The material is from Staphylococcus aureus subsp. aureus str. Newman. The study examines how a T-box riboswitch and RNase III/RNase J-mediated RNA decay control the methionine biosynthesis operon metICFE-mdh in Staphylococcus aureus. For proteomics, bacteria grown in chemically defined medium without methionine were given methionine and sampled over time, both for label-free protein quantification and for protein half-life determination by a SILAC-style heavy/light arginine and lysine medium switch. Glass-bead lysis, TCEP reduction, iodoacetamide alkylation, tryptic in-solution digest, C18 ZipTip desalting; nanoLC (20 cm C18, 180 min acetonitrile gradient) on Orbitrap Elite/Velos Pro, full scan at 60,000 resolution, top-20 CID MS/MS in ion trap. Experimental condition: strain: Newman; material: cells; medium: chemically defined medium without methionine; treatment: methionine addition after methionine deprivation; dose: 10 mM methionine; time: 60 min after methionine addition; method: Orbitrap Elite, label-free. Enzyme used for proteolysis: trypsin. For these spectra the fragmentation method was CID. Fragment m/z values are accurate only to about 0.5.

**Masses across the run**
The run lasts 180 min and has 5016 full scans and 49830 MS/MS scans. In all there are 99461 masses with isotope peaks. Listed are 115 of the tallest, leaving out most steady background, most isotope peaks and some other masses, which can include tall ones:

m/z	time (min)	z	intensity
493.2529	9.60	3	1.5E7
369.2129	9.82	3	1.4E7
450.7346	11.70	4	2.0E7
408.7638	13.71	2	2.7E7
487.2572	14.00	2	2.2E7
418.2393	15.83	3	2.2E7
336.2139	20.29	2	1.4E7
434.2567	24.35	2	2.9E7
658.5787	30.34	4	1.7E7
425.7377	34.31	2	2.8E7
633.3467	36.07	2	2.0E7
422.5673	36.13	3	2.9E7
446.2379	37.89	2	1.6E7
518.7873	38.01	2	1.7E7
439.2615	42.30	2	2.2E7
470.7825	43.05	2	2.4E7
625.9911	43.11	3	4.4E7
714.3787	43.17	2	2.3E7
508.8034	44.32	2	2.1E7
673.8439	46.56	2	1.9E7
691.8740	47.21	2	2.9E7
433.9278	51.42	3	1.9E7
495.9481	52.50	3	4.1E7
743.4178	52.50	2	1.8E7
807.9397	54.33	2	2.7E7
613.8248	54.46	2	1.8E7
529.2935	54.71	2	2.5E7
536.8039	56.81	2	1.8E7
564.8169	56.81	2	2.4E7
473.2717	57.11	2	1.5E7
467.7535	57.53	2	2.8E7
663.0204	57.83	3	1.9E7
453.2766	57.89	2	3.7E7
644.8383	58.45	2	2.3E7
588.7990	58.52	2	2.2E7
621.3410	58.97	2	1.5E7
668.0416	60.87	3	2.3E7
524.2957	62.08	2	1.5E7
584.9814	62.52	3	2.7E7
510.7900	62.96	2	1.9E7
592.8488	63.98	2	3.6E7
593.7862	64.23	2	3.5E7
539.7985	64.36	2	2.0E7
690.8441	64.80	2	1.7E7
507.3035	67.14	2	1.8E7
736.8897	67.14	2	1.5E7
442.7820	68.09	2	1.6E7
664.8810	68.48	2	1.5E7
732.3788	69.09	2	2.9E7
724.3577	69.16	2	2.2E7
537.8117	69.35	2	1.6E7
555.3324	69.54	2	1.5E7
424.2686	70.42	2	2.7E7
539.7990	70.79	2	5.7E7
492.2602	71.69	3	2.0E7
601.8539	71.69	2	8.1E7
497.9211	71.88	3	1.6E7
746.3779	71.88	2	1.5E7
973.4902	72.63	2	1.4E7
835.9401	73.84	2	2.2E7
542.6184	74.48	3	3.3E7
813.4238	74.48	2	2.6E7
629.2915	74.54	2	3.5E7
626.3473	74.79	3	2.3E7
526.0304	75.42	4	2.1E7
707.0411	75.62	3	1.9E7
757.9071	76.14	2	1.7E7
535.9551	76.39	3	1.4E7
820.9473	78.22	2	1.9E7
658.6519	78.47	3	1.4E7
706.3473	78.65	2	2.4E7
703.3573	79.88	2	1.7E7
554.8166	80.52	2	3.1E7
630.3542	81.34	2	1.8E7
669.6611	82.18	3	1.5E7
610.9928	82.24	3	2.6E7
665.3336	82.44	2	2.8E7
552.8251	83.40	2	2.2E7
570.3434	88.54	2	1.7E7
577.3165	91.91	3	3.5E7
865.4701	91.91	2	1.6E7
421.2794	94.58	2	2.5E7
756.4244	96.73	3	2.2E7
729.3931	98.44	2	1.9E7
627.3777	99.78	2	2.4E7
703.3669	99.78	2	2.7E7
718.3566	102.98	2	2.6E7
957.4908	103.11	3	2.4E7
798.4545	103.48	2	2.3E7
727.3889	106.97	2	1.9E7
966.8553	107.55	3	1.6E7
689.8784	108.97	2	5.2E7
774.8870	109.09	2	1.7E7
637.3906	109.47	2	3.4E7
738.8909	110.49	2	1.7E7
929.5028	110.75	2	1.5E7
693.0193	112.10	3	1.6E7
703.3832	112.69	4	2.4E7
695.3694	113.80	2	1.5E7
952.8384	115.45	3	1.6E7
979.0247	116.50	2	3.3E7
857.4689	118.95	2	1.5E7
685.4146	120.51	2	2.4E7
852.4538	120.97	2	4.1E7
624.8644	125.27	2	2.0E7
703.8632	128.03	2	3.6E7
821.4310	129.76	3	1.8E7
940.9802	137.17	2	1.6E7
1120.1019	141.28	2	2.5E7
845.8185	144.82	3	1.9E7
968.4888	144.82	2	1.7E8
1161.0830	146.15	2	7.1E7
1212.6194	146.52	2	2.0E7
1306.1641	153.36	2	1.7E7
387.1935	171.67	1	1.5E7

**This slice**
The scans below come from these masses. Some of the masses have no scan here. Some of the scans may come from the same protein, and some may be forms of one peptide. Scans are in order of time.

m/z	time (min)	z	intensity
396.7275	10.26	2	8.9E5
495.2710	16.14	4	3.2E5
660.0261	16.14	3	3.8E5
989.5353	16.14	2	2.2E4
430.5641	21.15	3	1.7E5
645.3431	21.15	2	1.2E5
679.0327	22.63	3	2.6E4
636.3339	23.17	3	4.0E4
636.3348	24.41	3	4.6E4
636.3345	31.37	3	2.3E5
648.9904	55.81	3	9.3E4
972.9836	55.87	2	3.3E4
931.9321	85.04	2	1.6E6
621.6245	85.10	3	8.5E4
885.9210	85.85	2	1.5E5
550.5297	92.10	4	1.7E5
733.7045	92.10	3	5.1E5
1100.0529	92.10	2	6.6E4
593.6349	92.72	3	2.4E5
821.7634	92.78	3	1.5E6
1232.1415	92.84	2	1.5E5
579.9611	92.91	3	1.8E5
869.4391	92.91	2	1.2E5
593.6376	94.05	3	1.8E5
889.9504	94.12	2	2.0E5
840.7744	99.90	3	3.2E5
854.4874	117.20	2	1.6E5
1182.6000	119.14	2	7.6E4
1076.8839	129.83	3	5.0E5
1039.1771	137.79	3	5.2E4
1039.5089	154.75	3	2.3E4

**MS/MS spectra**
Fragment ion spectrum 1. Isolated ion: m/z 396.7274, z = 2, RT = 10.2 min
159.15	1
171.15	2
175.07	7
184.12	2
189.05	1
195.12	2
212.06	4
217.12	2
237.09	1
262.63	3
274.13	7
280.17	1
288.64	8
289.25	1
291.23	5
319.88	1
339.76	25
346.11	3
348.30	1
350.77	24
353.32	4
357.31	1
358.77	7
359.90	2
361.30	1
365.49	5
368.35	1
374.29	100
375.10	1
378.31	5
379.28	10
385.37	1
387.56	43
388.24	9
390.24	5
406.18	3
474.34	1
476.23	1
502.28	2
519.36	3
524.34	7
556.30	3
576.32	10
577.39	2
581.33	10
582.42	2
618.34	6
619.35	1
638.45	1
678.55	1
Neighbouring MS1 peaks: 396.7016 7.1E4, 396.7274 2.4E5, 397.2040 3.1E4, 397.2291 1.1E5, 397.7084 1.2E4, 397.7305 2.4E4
Peak annotations: 175.07 -> y1, 212.06 -> b2, 262.63 -> y4²⁺, 274.13 -> y2, 291.23 -> y5²⁺, 339.76 -> y6²⁺, 387.56 -> precursor-H2O²⁺, 406.18 -> b4, 502.28 -> b5-NH3, 519.36 -> b5, 524.34 -> y4, 581.33 -> y5, 582.42 -> y5 M+1, 618.34 -> b6, 619.35 -> b6 M+1
Proposed peptide: (+57.02)-GPGHLVR [moderate]

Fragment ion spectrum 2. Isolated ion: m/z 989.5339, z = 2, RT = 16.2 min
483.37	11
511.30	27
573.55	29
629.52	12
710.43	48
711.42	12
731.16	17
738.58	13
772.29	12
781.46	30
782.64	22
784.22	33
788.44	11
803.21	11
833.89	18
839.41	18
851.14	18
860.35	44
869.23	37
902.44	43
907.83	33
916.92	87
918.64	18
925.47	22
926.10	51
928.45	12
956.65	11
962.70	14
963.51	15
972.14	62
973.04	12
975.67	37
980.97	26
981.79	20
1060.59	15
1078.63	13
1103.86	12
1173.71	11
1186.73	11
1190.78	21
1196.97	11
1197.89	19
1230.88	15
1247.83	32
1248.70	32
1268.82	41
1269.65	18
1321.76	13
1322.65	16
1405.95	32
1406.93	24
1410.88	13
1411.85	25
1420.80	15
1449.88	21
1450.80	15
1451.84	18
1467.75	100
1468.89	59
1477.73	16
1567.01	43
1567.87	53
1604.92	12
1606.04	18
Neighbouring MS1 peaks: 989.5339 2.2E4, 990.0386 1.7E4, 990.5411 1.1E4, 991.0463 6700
Peak annotations: 483.37 -> a5, 511.30 -> b5, 573.55 -> y5, 710.43 -> y6, 711.42 -> y6 M+1, 781.46 -> y7, 784.22 -> y15²⁺, 788.44 -> b8, 803.21 -> b16²⁺, 833.89 -> y16²⁺, 860.35 -> b17²⁺ or y17-H2O²⁺, 869.23 -> y17²⁺, 916.92 -> b18²⁺ or y18-H2O²⁺, 918.64 -> y8, 975.67 -> y9, 980.97 -> precursor-H2O²⁺, 1060.59 -> b11, 1103.86 -> y10, 1173.71 -> y11-NH3, 1190.78 -> y11, 1197.89 -> b12, 1247.83 -> y12, 1248.70 -> y12 M+1, 1268.82 -> b13, 1269.65 -> b13 M+1, 1405.95 -> b14, 1406.93 -> b14 M+1, 1410.88 -> y13, 1449.88 -> y14-H2O, 1450.80 -> y14-H2O M+1, 1467.75 -> y14, 1468.89 -> y14 M+1, 1567.01 -> y15, 1604.92 -> b16
Proposed peptide: KIAVVGYGSQGHAHAQNLK [very high]

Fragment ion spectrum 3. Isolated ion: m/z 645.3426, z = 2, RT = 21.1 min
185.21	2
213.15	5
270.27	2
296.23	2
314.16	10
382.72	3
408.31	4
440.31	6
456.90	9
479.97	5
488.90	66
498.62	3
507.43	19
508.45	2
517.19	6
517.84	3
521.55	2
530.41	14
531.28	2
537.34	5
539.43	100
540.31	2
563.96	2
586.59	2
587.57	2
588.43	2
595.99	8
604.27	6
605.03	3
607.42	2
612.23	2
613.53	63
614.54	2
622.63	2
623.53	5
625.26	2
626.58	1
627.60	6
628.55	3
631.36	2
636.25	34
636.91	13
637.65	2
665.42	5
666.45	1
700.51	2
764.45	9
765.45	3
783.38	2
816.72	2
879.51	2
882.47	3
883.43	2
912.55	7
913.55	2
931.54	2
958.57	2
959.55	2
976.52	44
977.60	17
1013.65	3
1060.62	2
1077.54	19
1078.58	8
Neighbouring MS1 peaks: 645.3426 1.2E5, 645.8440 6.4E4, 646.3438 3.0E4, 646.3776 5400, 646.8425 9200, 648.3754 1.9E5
Peak annotations: 185.21 -> a2, 213.15 -> b2, 314.16 -> b3, 382.72 -> y6²⁺, 408.31 -> y3, 440.31 -> y7²⁺, 488.90 -> y8²⁺, 530.41 -> y9-H2O²⁺, 537.34 -> y4, 539.43 -> y9²⁺, 595.99 -> y10²⁺, 607.42 -> b6-H2O, 625.26 -> b6, 636.25 -> precursor-H2O²⁺, 665.42 -> y5, 666.45 -> y5 M+1, 764.45 -> y6, 765.45 -> y6 M+1, 879.51 -> y7, 882.47 -> b8, 883.43 -> b8 M+1, 959.55 -> y8-NH3, 976.52 -> y8, 977.60 -> y8 M+1, 1077.54 -> y9, 1078.58 -> y9 M+1
Proposed peptide: VITPDVKENM(+15.99)K [very high]

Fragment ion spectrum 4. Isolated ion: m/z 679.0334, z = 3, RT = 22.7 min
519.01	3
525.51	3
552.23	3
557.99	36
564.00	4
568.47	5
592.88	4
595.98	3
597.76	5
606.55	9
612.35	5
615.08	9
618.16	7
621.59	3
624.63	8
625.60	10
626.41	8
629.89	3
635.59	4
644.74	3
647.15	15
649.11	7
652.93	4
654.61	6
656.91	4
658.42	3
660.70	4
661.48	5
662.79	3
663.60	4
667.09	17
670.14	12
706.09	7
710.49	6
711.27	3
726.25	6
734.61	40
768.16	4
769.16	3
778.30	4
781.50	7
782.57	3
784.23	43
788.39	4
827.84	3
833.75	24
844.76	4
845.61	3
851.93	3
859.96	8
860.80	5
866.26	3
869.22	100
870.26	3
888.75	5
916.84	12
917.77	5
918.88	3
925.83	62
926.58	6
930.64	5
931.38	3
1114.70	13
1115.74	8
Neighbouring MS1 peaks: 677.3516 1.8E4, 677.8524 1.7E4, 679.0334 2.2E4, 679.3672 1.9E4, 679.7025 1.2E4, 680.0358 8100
Peak annotations: 568.47 -> b5, 624.63 -> y12²⁺, 625.60 -> b6, 710.49 -> y6, 734.61 -> y14²⁺, 781.50 -> y7, 782.57 -> y7 M+1, 784.23 -> y15²⁺, 788.39 -> b7, 833.75 -> y16²⁺, 869.22 -> y17²⁺, 916.84 -> y18-H2O²⁺, 925.83 -> y18²⁺
Proposed peptide: (+57.02)-KIAVVGYGSQGHAHAQNLK [low]; else K(+57.02)IAVVGYGSQGHAHAQNLK [low]
Same sequence; the site is what is uncertain.

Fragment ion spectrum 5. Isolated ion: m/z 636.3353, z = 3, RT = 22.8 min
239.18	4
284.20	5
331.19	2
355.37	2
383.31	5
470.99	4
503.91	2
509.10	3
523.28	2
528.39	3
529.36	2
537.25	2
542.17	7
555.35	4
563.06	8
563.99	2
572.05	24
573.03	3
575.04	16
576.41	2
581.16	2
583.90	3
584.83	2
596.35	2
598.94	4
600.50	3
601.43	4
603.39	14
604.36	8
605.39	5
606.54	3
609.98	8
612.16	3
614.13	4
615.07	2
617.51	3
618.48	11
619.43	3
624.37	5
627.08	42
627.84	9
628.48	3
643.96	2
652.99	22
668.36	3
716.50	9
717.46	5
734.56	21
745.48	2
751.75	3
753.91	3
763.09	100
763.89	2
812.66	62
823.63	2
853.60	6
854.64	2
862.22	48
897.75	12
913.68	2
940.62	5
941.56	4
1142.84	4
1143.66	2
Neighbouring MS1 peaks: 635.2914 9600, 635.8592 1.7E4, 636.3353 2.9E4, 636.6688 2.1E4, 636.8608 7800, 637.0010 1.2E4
Peak annotations: 284.20 -> b3, 383.31 -> b4, 575.04 -> y16³⁺, 603.39 -> b6, 624.37 -> y11²⁺, 652.99 -> y12²⁺, 734.56 -> y13²⁺, 763.09 -> y14²⁺, 812.66 -> y15²⁺, 862.22 -> y16²⁺, 897.75 -> y17²⁺
Proposed peptide: IAVVGYGSQGH(+57.02)AHAQNLK [low]; else IAVVGYGSQGHAH(+57.02)AQNLK [very low]
Same sequence; the site is what is uncertain.

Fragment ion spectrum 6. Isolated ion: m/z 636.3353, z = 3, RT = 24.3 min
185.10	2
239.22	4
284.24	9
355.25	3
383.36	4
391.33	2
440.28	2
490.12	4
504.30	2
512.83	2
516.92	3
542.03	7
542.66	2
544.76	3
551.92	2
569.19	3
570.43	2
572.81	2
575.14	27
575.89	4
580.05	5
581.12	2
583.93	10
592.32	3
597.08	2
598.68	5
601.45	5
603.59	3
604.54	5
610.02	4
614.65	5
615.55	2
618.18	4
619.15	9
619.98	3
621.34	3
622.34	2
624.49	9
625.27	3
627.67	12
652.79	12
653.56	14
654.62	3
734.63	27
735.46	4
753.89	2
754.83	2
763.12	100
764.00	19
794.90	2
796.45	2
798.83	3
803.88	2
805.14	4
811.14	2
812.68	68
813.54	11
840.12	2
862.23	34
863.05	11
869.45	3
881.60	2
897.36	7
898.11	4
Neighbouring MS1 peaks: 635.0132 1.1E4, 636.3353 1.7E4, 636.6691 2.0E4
Peak annotations: 185.10 -> b2, 284.24 -> b3, 383.36 -> b4, 440.28 -> b5, 516.92 -> y9²⁺, 575.14 -> y16³⁺, 624.49 -> y11²⁺, 652.79 -> y12²⁺, 734.63 -> y13²⁺, 763.12 -> y14²⁺, 812.68 -> y15²⁺, 862.23 -> y16²⁺
Proposed peptide: IAVVGYGSQGH(+57.02)AHAQNLK [low]; else IAVVGYGSQGHAH(+57.02)AQNLK [very low]
Same sequence; the site is what is uncertain.

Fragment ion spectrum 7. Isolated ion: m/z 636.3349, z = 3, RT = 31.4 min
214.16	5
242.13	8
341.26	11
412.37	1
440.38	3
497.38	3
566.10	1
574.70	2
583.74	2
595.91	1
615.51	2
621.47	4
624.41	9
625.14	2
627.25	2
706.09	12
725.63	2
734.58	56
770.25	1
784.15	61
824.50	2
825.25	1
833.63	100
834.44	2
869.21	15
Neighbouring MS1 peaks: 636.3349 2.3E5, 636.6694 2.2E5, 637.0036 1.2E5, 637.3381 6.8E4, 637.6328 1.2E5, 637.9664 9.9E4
Peak annotations: 214.16 -> a2, 341.26 -> b3, 440.38 -> b4, 497.38 -> b5, 624.41 -> y12²⁺, 706.09 -> y13²⁺, 725.63 -> y14-H2O²⁺, 734.58 -> y14²⁺, 784.15 -> y15²⁺, 833.63 -> y16²⁺, 869.21 -> y17²⁺
Proposed peptide: (+57.02)-IAVVGYGSQGHAHAQNLK [very low]

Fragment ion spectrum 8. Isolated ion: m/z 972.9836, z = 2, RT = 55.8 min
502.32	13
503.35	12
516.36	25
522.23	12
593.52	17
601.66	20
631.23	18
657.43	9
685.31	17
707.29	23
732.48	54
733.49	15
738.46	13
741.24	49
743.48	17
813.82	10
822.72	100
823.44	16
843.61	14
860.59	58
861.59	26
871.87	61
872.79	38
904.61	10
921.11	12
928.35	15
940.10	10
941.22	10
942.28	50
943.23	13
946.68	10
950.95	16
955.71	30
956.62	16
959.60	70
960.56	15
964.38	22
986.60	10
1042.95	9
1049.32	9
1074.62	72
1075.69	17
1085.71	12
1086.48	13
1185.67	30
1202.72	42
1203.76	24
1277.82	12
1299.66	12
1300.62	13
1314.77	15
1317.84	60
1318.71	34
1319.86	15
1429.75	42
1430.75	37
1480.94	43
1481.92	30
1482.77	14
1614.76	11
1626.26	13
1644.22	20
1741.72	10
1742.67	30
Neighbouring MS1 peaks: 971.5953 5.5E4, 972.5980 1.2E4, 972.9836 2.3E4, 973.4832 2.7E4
Peak annotations: 516.36 -> y5, 732.48 -> y7, 733.49 -> y7 M+1, 741.24 -> y13²⁺, 743.48 -> b6, 822.72 -> y14²⁺, 843.61 -> y8-NH3 or a7, 860.59 -> y8, 861.59 -> y8 M+1, 871.87 -> y15²⁺ or b15²⁺, 959.60 -> y9, 960.56 -> y9 M+1, 964.38 -> precursor-H2O²⁺, 986.60 -> b8, 1074.62 -> y10, 1075.69 -> y10 M+1, 1085.71 -> b9, 1185.67 -> y11-NH3 or a10, 1202.72 -> y11, 1203.76 -> y11 M+1, 1314.77 -> b11, 1317.84 -> y12, 1318.71 -> y12 M+1, 1429.75 -> b12, 1430.75 -> b12 M+1, 1480.94 -> y13, 1481.92 -> y13 M+1
Proposed peptide: TTVYYDQDVKTDALQGK [very high]

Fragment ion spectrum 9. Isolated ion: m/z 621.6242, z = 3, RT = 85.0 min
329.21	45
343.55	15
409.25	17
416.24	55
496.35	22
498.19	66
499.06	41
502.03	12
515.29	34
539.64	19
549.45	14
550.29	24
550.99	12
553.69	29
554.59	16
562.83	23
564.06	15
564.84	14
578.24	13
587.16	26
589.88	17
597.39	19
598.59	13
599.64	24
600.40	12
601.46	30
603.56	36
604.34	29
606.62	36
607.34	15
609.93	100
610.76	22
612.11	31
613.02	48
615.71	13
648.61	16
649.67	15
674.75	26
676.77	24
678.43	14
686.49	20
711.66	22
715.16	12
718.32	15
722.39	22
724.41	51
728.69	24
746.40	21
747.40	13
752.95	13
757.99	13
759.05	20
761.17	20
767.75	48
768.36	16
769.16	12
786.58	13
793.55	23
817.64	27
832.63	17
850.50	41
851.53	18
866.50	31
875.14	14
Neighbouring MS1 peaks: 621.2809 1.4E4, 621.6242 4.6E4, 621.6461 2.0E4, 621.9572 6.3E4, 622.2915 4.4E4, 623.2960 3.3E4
Peak annotations: 329.21 -> y3, 416.24 -> y4, 515.29 -> y5, 599.64 -> y11²⁺, 678.43 -> y6, 724.41 -> b13²⁺, 767.75 -> b14²⁺, 793.55 -> y7, 850.50 -> y8 or y16²⁺, 866.50 -> b8
Proposed peptide: YSISNTAEFGDYVSGPR [very high]

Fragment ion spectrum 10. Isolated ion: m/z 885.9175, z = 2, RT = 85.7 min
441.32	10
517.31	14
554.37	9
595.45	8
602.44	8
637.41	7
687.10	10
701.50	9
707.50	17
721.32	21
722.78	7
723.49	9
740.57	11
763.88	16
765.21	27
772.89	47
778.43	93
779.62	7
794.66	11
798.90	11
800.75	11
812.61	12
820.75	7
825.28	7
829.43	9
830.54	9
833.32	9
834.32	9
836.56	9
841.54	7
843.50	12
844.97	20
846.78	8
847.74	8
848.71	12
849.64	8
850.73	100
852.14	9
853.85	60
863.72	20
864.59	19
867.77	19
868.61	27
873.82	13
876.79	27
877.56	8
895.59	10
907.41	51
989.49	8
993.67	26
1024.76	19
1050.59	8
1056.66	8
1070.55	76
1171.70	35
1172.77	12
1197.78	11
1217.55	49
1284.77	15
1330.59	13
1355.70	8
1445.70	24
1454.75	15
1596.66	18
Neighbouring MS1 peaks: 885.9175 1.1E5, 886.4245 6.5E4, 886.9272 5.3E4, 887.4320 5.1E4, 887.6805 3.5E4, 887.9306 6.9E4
Peak annotations: 441.32 -> b4, 517.31 -> y4, 554.37 -> b5, 701.50 -> b6, 721.32 -> y6, 723.49 -> y12²⁺, 772.89 -> y13²⁺, 778.43 -> y7, 779.62 -> y7 M+1, 829.43 -> y14²⁺, 836.56 -> a7, 876.79 -> precursor-H2O²⁺, 907.41 -> y8, 993.67 -> b8, 1050.59 -> b9, 1070.55 -> y9, 1217.55 -> y10, 1330.59 -> y11, 1355.70 -> a12, 1445.70 -> y12, 1596.66 -> b14
Proposed peptide: LIVDLM(+15.99)YEGGM(+15.99)ENVR [high]

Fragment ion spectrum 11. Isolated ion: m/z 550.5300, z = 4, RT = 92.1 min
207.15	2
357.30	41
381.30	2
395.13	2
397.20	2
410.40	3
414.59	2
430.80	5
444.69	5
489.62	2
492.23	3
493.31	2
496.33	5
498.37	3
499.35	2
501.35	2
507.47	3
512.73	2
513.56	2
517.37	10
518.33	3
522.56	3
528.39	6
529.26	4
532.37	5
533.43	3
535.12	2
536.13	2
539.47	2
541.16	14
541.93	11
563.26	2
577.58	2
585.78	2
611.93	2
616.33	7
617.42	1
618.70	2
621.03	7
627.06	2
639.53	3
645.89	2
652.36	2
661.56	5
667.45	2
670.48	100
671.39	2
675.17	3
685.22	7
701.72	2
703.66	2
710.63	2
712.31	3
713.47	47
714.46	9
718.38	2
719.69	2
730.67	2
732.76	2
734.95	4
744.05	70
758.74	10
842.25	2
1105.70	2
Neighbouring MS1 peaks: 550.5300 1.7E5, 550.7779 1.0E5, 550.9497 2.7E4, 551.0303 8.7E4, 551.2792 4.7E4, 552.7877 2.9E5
Peak annotations: 357.30 -> y7²⁺, 430.80 -> y8²⁺, 517.37 -> y5, 518.33 -> y5 M+1, 532.37 -> b5-NH3, 616.33 -> y6, 617.42 -> y6 M+1, 621.03 -> b11²⁺, 670.48 -> b12²⁺, 713.47 -> y7, 714.46 -> y7 M+1, 734.95 -> b13-H2O²⁺, 744.05 -> b13²⁺
Proposed peptide: SFDKAKEDGFDVFPVAEAVK [very high]

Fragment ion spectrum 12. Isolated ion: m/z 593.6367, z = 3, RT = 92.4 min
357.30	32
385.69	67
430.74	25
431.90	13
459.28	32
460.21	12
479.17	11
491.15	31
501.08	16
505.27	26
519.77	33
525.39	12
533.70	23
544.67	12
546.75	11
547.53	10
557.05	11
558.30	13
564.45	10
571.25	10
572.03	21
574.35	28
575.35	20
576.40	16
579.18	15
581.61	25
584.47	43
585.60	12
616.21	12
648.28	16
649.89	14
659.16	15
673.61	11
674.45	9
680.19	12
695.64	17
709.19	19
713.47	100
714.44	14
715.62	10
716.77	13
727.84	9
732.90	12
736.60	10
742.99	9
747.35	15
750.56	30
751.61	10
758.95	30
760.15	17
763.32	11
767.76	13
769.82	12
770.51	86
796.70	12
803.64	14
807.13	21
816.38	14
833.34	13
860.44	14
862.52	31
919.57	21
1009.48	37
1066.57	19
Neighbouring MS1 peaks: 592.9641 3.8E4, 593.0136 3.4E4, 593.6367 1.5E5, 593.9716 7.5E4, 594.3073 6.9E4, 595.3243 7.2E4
Peak annotations: 385.69 -> y7²⁺, 459.28 -> y8²⁺, 505.27 -> b9²⁺, 574.35 -> y5, 648.28 -> b6, 673.61 -> y6, 763.32 -> b7, 770.51 -> y7, 862.52 -> b8, 1009.48 -> b9
Proposed peptide: AKEDGFDVFPVAE(+57.02)AVK [low]; else (+57.02)-AKEDGFDVFPVAEAVK [very low]; else AKEDGFDVFPVAEAVK(+57.02) [very low]
Same sequence; the site is what is uncertain.

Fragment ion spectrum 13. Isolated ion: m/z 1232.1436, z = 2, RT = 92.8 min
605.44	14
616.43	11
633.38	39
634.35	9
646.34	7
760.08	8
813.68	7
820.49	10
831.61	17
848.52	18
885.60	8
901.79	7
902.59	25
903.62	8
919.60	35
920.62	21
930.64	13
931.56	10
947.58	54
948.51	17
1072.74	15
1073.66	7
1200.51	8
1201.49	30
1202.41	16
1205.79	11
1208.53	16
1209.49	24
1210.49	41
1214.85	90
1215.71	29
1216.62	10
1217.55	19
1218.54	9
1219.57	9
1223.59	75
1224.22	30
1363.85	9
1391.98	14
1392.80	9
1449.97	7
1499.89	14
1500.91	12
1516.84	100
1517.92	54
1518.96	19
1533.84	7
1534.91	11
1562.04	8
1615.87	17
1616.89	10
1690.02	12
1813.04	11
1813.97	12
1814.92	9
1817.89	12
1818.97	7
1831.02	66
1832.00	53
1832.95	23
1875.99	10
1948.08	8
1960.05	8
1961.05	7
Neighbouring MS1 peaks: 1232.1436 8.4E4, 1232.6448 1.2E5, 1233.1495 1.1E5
Peak annotations: 605.44 -> a5, 616.43 -> b5-NH3, 633.38 -> b5, 634.35 -> b5 M+1, 646.34 -> y7, 820.49 -> a8, 848.52 -> b8, 902.59 -> y9, 903.62 -> y9 M+1, 919.60 -> a9, 930.64 -> b9-NH3, 931.56 -> b9-NH3 M+1, 947.58 -> b9, 948.51 -> b9 M+1, 1072.74 -> y11, 1073.66 -> y11 M+1, 1223.59 -> precursor-H2O²⁺, 1499.89 -> y15-NH3, 1500.91 -> y15-NH3 M+1, 1516.84 -> y15, 1517.92 -> y15 M+1, 1533.84 -> a15, 1562.04 -> b15, 1615.87 -> y16, 1616.89 -> y16 M+1, 1690.02 -> b16, 1813.04 -> y19-H2O, 1817.89 -> b17, 1818.97 -> b17 M+1, 1831.02 -> y19, 1832.00 -> y19 M+1, 1960.05 -> y20, 1961.05 -> y20 M+1
Proposed peptide: RTFVEGSAVPSLFGIQQGASGQAR [high]

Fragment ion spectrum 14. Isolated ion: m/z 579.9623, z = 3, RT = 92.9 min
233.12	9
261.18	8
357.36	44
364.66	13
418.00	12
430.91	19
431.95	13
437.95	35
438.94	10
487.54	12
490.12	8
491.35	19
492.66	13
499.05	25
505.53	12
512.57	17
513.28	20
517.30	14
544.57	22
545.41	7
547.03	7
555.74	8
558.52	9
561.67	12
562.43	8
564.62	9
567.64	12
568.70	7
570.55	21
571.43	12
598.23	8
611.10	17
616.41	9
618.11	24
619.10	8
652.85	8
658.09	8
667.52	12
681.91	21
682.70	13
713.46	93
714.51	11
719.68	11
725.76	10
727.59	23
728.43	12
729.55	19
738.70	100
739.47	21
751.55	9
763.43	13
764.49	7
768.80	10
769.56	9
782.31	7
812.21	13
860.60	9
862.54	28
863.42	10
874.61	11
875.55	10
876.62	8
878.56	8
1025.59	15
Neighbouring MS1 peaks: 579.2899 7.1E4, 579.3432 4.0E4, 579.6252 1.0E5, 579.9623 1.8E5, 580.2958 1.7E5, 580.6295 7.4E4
Peak annotations: none
Proposed peptide: unknown

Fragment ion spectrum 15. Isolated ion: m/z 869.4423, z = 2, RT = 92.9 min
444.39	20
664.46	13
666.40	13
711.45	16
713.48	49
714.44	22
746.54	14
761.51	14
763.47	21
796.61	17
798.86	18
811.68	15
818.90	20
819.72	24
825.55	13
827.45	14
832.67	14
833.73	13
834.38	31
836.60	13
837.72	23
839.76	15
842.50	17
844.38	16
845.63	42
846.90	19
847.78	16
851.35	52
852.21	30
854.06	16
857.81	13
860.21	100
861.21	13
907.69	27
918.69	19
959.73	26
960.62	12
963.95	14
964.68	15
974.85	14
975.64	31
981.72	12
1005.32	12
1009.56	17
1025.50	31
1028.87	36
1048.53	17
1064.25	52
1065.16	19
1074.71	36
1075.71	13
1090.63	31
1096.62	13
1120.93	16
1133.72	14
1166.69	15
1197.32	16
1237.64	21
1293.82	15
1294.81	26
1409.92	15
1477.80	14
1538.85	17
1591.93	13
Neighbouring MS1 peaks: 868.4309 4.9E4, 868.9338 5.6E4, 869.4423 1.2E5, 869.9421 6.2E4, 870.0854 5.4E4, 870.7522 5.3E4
Peak annotations: none
Proposed peptide: no confident match

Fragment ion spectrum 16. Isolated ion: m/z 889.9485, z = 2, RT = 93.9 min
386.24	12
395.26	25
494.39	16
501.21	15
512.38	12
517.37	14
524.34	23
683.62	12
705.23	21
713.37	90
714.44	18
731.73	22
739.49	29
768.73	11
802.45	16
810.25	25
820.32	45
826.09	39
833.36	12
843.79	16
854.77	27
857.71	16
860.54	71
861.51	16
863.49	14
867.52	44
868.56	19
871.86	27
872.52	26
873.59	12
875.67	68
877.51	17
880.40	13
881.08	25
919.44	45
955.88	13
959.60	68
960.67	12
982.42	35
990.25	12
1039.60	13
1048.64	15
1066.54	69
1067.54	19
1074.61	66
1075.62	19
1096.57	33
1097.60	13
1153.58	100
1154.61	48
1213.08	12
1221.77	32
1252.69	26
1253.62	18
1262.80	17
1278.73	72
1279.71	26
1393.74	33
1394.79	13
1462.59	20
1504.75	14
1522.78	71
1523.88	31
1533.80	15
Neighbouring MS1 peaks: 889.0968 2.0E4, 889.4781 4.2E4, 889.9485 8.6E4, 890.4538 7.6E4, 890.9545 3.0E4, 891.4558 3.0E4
Peak annotations: 386.24 -> b3, 501.21 -> b4, 517.37 -> y5, 705.23 -> b6, 713.37 -> y7, 714.44 -> y7 M+1, 802.45 -> b7-H2O, 820.32 -> b7, 826.09 -> y15²⁺, 860.54 -> y8, 861.51 -> y8 M+1, 881.08 -> precursor-H2O²⁺, 919.44 -> b8, 959.60 -> y9, 960.67 -> y9 M+1, 1066.54 -> b9, 1067.54 -> b9 M+1, 1074.61 -> y10, 1075.62 -> y10 M+1, 1221.77 -> y11, 1278.73 -> y12, 1279.71 -> y12 M+1, 1393.74 -> y13, 1394.79 -> y13 M+1, 1462.59 -> b13, 1504.75 -> y14-H2O, 1522.78 -> y14, 1523.88 -> y14 M+1, 1533.80 -> b14
Proposed peptide: (+57.02)-AKEDGFDVFPVAEAVK [moderate]

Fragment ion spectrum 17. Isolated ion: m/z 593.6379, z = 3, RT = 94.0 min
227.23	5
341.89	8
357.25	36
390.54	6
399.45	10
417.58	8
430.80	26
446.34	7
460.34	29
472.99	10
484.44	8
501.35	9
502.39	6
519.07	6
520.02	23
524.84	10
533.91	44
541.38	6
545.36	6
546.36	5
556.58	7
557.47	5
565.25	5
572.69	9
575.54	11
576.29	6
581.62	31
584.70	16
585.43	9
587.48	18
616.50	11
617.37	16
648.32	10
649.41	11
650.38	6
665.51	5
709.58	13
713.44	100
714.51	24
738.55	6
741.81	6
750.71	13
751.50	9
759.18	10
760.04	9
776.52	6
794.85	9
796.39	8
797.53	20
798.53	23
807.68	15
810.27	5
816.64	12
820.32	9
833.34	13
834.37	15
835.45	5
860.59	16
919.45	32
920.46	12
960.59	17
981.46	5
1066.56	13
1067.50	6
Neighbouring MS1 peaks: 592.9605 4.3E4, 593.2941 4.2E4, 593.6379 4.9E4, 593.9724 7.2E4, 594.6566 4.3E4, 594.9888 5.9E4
Peak annotations: 357.25 -> y7²⁺, 430.80 -> y8²⁺, 446.34 -> y4, 460.34 -> b8²⁺, 501.35 -> b4, 524.84 -> b9-H2O²⁺, 533.91 -> b9²⁺, 541.38 -> b5-NH3, 616.50 -> y6, 713.44 -> y7, 714.51 -> y7 M+1, 820.32 -> b7, 860.59 -> y8, 919.45 -> b8, 920.46 -> b8 M+1, 1066.56 -> b9, 1067.50 -> b9 M+1
Proposed peptide: (+57.02)-AKEDGFDVFPVAEAVK [low]; else AKEDGFD(+57.02)VFPVAEAVK [very low]; else AK(+57.02)EDGFDVFPVAEAVK [very low]
Same sequence; the site is what is uncertain.

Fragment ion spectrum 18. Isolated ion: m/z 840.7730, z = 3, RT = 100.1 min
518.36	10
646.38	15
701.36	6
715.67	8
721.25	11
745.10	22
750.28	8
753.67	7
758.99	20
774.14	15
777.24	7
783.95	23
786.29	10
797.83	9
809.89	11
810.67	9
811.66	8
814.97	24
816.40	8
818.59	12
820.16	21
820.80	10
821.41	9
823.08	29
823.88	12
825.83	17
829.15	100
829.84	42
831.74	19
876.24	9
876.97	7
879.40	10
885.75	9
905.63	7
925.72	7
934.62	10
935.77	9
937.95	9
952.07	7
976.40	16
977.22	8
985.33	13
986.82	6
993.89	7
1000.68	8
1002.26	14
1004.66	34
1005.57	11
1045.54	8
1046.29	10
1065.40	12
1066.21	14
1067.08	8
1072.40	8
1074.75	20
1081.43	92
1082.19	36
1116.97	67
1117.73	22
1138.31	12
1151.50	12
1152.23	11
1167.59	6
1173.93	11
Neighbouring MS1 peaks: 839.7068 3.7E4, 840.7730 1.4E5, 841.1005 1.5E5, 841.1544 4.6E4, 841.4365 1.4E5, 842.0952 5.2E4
Peak annotations: 518.36 -> y5, 646.38 -> y7, 701.36 -> y14-H2O²⁺, 753.67 -> b14²⁺, 758.99 -> y15²⁺, 809.89 -> b15²⁺, 816.40 -> b7-H2O, 905.63 -> b8, 937.95 -> b17²⁺, 1002.26 -> b19²⁺, 1004.66 -> b9, 1005.57 -> b9 M+1, 1045.54 -> b20²⁺, 1072.40 -> y11, 1138.31 -> b22²⁺, 1173.93 -> b23²⁺
Proposed peptide: (+57.02)-RTFVEGSAVPSLFGIQQGASGQAR [low]

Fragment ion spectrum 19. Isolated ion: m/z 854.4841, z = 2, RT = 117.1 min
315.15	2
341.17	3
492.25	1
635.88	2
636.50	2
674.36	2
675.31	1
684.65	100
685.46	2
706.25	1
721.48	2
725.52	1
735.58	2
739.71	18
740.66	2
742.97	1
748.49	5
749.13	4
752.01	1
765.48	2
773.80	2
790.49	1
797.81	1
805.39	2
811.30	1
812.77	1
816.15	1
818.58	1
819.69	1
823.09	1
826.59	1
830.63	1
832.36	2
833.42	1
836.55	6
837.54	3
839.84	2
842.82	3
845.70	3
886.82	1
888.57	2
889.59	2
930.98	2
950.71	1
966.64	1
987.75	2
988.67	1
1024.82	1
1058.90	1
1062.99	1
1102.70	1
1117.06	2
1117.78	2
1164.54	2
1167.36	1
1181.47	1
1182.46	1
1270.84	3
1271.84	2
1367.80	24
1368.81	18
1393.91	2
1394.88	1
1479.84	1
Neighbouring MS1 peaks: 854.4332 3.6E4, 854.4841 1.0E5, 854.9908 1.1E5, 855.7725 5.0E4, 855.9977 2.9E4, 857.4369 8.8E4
Peak annotations: 341.17 -> b3, 635.88 -> y12²⁺, 684.65 -> y13²⁺, 739.71 -> y14-H2O²⁺, 748.49 -> y14²⁺, 773.80 -> y7, 845.70 -> precursor-H2O²⁺, 987.75 -> y9, 988.67 -> y9 M+1, 1270.84 -> y12, 1271.84 -> y12 M+1, 1367.80 -> y13, 1368.81 -> y13 M+1
Proposed peptide: VIQPPADVDVFLVAPK [very high]

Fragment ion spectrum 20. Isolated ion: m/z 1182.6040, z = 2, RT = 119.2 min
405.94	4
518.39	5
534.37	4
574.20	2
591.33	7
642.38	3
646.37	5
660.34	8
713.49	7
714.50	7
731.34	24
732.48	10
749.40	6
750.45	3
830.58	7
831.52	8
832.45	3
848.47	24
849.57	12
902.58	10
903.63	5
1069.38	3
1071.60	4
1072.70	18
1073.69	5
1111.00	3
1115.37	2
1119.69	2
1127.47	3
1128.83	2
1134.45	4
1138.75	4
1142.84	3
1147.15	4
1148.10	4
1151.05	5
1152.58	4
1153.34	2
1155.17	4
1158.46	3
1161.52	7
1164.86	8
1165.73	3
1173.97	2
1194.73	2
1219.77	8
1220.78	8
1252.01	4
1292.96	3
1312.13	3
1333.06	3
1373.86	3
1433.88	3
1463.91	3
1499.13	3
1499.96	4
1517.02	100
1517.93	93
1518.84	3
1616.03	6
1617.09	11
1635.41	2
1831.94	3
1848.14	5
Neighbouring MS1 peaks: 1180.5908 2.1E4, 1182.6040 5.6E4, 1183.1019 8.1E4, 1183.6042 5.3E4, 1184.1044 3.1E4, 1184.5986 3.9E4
Peak annotations: 518.39 -> y5, 534.37 -> b4, 591.33 -> b5, 646.37 -> y7, 660.34 -> b6-H2O, 731.34 -> b7-H2O, 732.48 -> b7-H2O M+1, 749.40 -> b7, 750.45 -> b7 M+1, 830.58 -> b8-H2O, 848.47 -> b8, 849.57 -> b8 M+1, 902.58 -> y9, 903.63 -> y9 M+1, 1072.70 -> y11, 1073.69 -> y11 M+1, 1219.77 -> y12, 1292.96 -> b12, 1499.96 -> y15-NH3, 1517.02 -> y15, 1517.93 -> y15 M+1, 1616.03 -> y16
Proposed peptide: (+57.02)-TFVEGSAVPSLFGIQQGASGQAR [very low]

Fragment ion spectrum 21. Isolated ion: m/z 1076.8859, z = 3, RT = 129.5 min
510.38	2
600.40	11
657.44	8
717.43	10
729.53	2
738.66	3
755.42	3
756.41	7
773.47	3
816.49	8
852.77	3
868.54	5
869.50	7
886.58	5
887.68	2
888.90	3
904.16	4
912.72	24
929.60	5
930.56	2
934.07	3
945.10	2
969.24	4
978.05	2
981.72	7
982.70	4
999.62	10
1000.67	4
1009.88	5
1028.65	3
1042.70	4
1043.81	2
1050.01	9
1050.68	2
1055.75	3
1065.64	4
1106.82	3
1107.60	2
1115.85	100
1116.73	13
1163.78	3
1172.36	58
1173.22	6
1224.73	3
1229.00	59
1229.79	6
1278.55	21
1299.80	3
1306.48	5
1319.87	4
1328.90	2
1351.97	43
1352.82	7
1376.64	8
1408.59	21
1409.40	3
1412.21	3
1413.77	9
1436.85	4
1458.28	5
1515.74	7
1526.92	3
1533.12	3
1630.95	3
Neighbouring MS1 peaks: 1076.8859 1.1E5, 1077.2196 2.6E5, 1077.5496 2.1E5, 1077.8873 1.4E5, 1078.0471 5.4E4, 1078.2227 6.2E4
Peak annotations: 510.38 -> b5-NH3, 600.40 -> y5, 657.44 -> b6-NH3, 729.53 -> y6, 755.42 -> b7-H2O, 756.41 -> b7-NH3, 773.47 -> b7, 869.50 -> b8-NH3, 886.58 -> b8, 887.68 -> b8 M+1, 945.10 -> y16²⁺, 999.62 -> b9, 1000.67 -> b9 M+1, 1115.85 -> y19²⁺, 1172.36 -> y20²⁺, 1229.00 -> y21²⁺, 1278.55 -> y22²⁺, 1351.97 -> y23²⁺, 1376.64 -> y11, 1408.59 -> y24²⁺, 1436.85 -> b13-NH3
Proposed peptide: QADVIM(+15.99)VLLPDEIQGDVYKNEIEPNLEK [very high]

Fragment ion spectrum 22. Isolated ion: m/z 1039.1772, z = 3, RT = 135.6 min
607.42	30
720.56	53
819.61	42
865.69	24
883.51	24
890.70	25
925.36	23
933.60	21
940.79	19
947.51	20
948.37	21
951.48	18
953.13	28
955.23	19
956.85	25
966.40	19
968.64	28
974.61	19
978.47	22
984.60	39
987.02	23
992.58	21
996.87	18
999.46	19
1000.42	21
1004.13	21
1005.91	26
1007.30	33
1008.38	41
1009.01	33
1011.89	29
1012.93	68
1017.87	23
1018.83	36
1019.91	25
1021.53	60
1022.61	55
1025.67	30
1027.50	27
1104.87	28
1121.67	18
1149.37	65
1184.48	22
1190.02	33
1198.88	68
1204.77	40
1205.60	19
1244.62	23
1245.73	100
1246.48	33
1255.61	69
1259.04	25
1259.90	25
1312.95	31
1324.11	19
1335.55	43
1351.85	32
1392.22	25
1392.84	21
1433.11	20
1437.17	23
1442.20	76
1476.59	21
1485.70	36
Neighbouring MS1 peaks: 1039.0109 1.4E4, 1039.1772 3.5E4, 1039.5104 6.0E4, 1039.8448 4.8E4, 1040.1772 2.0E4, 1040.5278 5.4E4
Peak annotations: 607.42 -> y6, 720.56 -> y7, 819.61 -> y8 or b8, 890.70 -> y9, 956.85 -> b17²⁺, 996.87 -> y27³⁺, 1018.83 -> y10, 1019.91 -> y10 M+1, 1104.87 -> b20-H2O²⁺, 1149.37 -> y21²⁺ or b21²⁺, 1198.88 -> b22²⁺, 1204.77 -> y12, 1205.60 -> y12 M+1, 1255.61 -> b23²⁺, 1324.11 -> y24²⁺, 1335.55 -> b24²⁺, 1351.85 -> y13, 1392.22 -> b26²⁺, 1476.59 -> b28-H2O²⁺, 1485.70 -> b28²⁺
Proposed peptide: AGVIETTFKEETETDLFGEQAVLC(+57.02)GGVSK [very high]

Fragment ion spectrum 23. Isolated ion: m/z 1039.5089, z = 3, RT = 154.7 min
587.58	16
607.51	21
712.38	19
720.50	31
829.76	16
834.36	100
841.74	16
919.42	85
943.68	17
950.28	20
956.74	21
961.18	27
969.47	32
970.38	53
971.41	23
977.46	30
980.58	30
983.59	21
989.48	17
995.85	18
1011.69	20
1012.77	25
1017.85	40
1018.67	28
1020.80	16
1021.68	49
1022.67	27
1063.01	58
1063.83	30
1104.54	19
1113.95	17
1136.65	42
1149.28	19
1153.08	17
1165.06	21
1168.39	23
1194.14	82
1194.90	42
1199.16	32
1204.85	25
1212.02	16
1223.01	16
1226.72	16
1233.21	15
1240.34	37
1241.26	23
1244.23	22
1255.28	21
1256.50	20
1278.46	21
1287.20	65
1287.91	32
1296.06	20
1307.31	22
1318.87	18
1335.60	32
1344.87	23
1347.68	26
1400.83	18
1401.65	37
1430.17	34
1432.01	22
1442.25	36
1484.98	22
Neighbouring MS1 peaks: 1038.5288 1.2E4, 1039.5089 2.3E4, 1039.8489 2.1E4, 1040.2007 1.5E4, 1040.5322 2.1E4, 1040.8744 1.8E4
Peak annotations: 607.51 -> y6, 720.50 -> y7, 956.74 -> b17²⁺, 1020.80 -> y19²⁺, 1104.54 -> b20-H2O²⁺, 1113.95 -> b20²⁺, 1149.28 -> y21²⁺ or b21²⁺, 1204.85 -> y12, 1223.01 -> y22²⁺, 1255.28 -> b23²⁺, 1335.60 -> b24²⁺
Proposed peptide: AGVIETTFKEETETDLFGEQAVLC(+57.02)GGVSK selected as M+1 [very low]; else AGVIETTFKEETETDLFGEQ(+0.98)AVLC(+57.02)GGVSK [very low]
Deamidation and a 13C precursor both add about 1 Da.

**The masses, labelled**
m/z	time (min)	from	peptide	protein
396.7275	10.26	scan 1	(+57.02)-GPGHLVR (uncertain)	ilvC, if the peptide is right
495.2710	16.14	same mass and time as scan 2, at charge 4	KIAVVGYGSQGHAHAQNLK	ilvC
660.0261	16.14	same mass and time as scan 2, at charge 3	KIAVVGYGSQGHAHAQNLK	ilvC
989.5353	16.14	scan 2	KIAVVGYGSQGHAHAQNLK	ilvC
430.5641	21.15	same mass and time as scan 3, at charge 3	VITPDVKENM(+15.99)K	ilvC
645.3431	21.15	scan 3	VITPDVKENM(+15.99)K	ilvC
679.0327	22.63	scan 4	(+57.02)-KIAVVGYGSQGHAHAQNLK (site uncertain)	ilvC
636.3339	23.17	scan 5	IAVVGYGSQGH(+57.02)AHAQNLK (uncertain)	ilvC, if the peptide is right
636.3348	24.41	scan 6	IAVVGYGSQGH(+57.02)AHAQNLK (uncertain)	ilvC, if the peptide is right
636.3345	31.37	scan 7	(+57.02)-IAVVGYGSQGHAHAQNLK (only a guess)	ilvC, if the peptide is right
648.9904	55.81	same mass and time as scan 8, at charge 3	TTVYYDQDVKTDALQGK	ilvC
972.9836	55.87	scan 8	TTVYYDQDVKTDALQGK	ilvC
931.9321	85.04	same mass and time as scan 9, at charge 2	YSISNTAEFGDYVSGPR	ilvC
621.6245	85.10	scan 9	YSISNTAEFGDYVSGPR	ilvC
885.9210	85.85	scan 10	LIVDLM(+15.99)YEGGM(+15.99)ENVR	ilvC
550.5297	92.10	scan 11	SFDKAKEDGFDVFPVAEAVK	ilvC
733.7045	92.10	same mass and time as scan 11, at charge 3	SFDKAKEDGFDVFPVAEAVK	ilvC
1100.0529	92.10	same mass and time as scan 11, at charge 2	SFDKAKEDGFDVFPVAEAVK	ilvC
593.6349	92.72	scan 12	AKEDGFDVFPVAE(+57.02)AVK (only a guess)	ilvC, if the peptide is right
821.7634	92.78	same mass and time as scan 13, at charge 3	RTFVEGSAVPSLFGIQQGASGQAR	ilvC
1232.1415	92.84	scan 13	RTFVEGSAVPSLFGIQQGASGQAR	ilvC
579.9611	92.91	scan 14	unknown	-
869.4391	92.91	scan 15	unknown	-
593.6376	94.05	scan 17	(+57.02)-AKEDGFDVFPVAEAVK (only a guess)	ilvC, if the peptide is right
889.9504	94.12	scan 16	(+57.02)-AKEDGFDVFPVAEAVK (uncertain)	ilvC, if the peptide is right
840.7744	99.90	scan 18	(+57.02)-RTFVEGSAVPSLFGIQQGASGQAR (only a guess)	ilvC, if the peptide is right
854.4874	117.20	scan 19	VIQPPADVDVFLVAPK	ilvC
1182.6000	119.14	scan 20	(+57.02)-TFVEGSAVPSLFGIQQGASGQAR (only a guess)	ilvC, if the peptide is right
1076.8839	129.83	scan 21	QADVIM(+15.99)VLLPDEIQGDVYKNEIEPNLEK	ilvC
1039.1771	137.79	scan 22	AGVIETTFKEETETDLFGEQAVLC(+57.02)GGVSK	ilvC
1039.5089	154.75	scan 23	AGVIETTFKEETETDLFGEQAVLC(+57.02)GGVSK selected as M+1 (only a guess)	ilvC, if the peptide is right

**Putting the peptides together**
- Scans 2, 3, 4, 8, 9, 10, 11, 13, 19, 21 and 22: 10 peptides of Ketol-acid reductoisomerase (NADP(+)) (ilvC, A6QIQ2). These scans cover residues 2-37, 52-99, 115-130, 138-161, 176-204 and 233-275 of its 334 residues. Scans 1, 5, 6, 7, 12, 16, 17, 18, 20 and 23 may belong here too.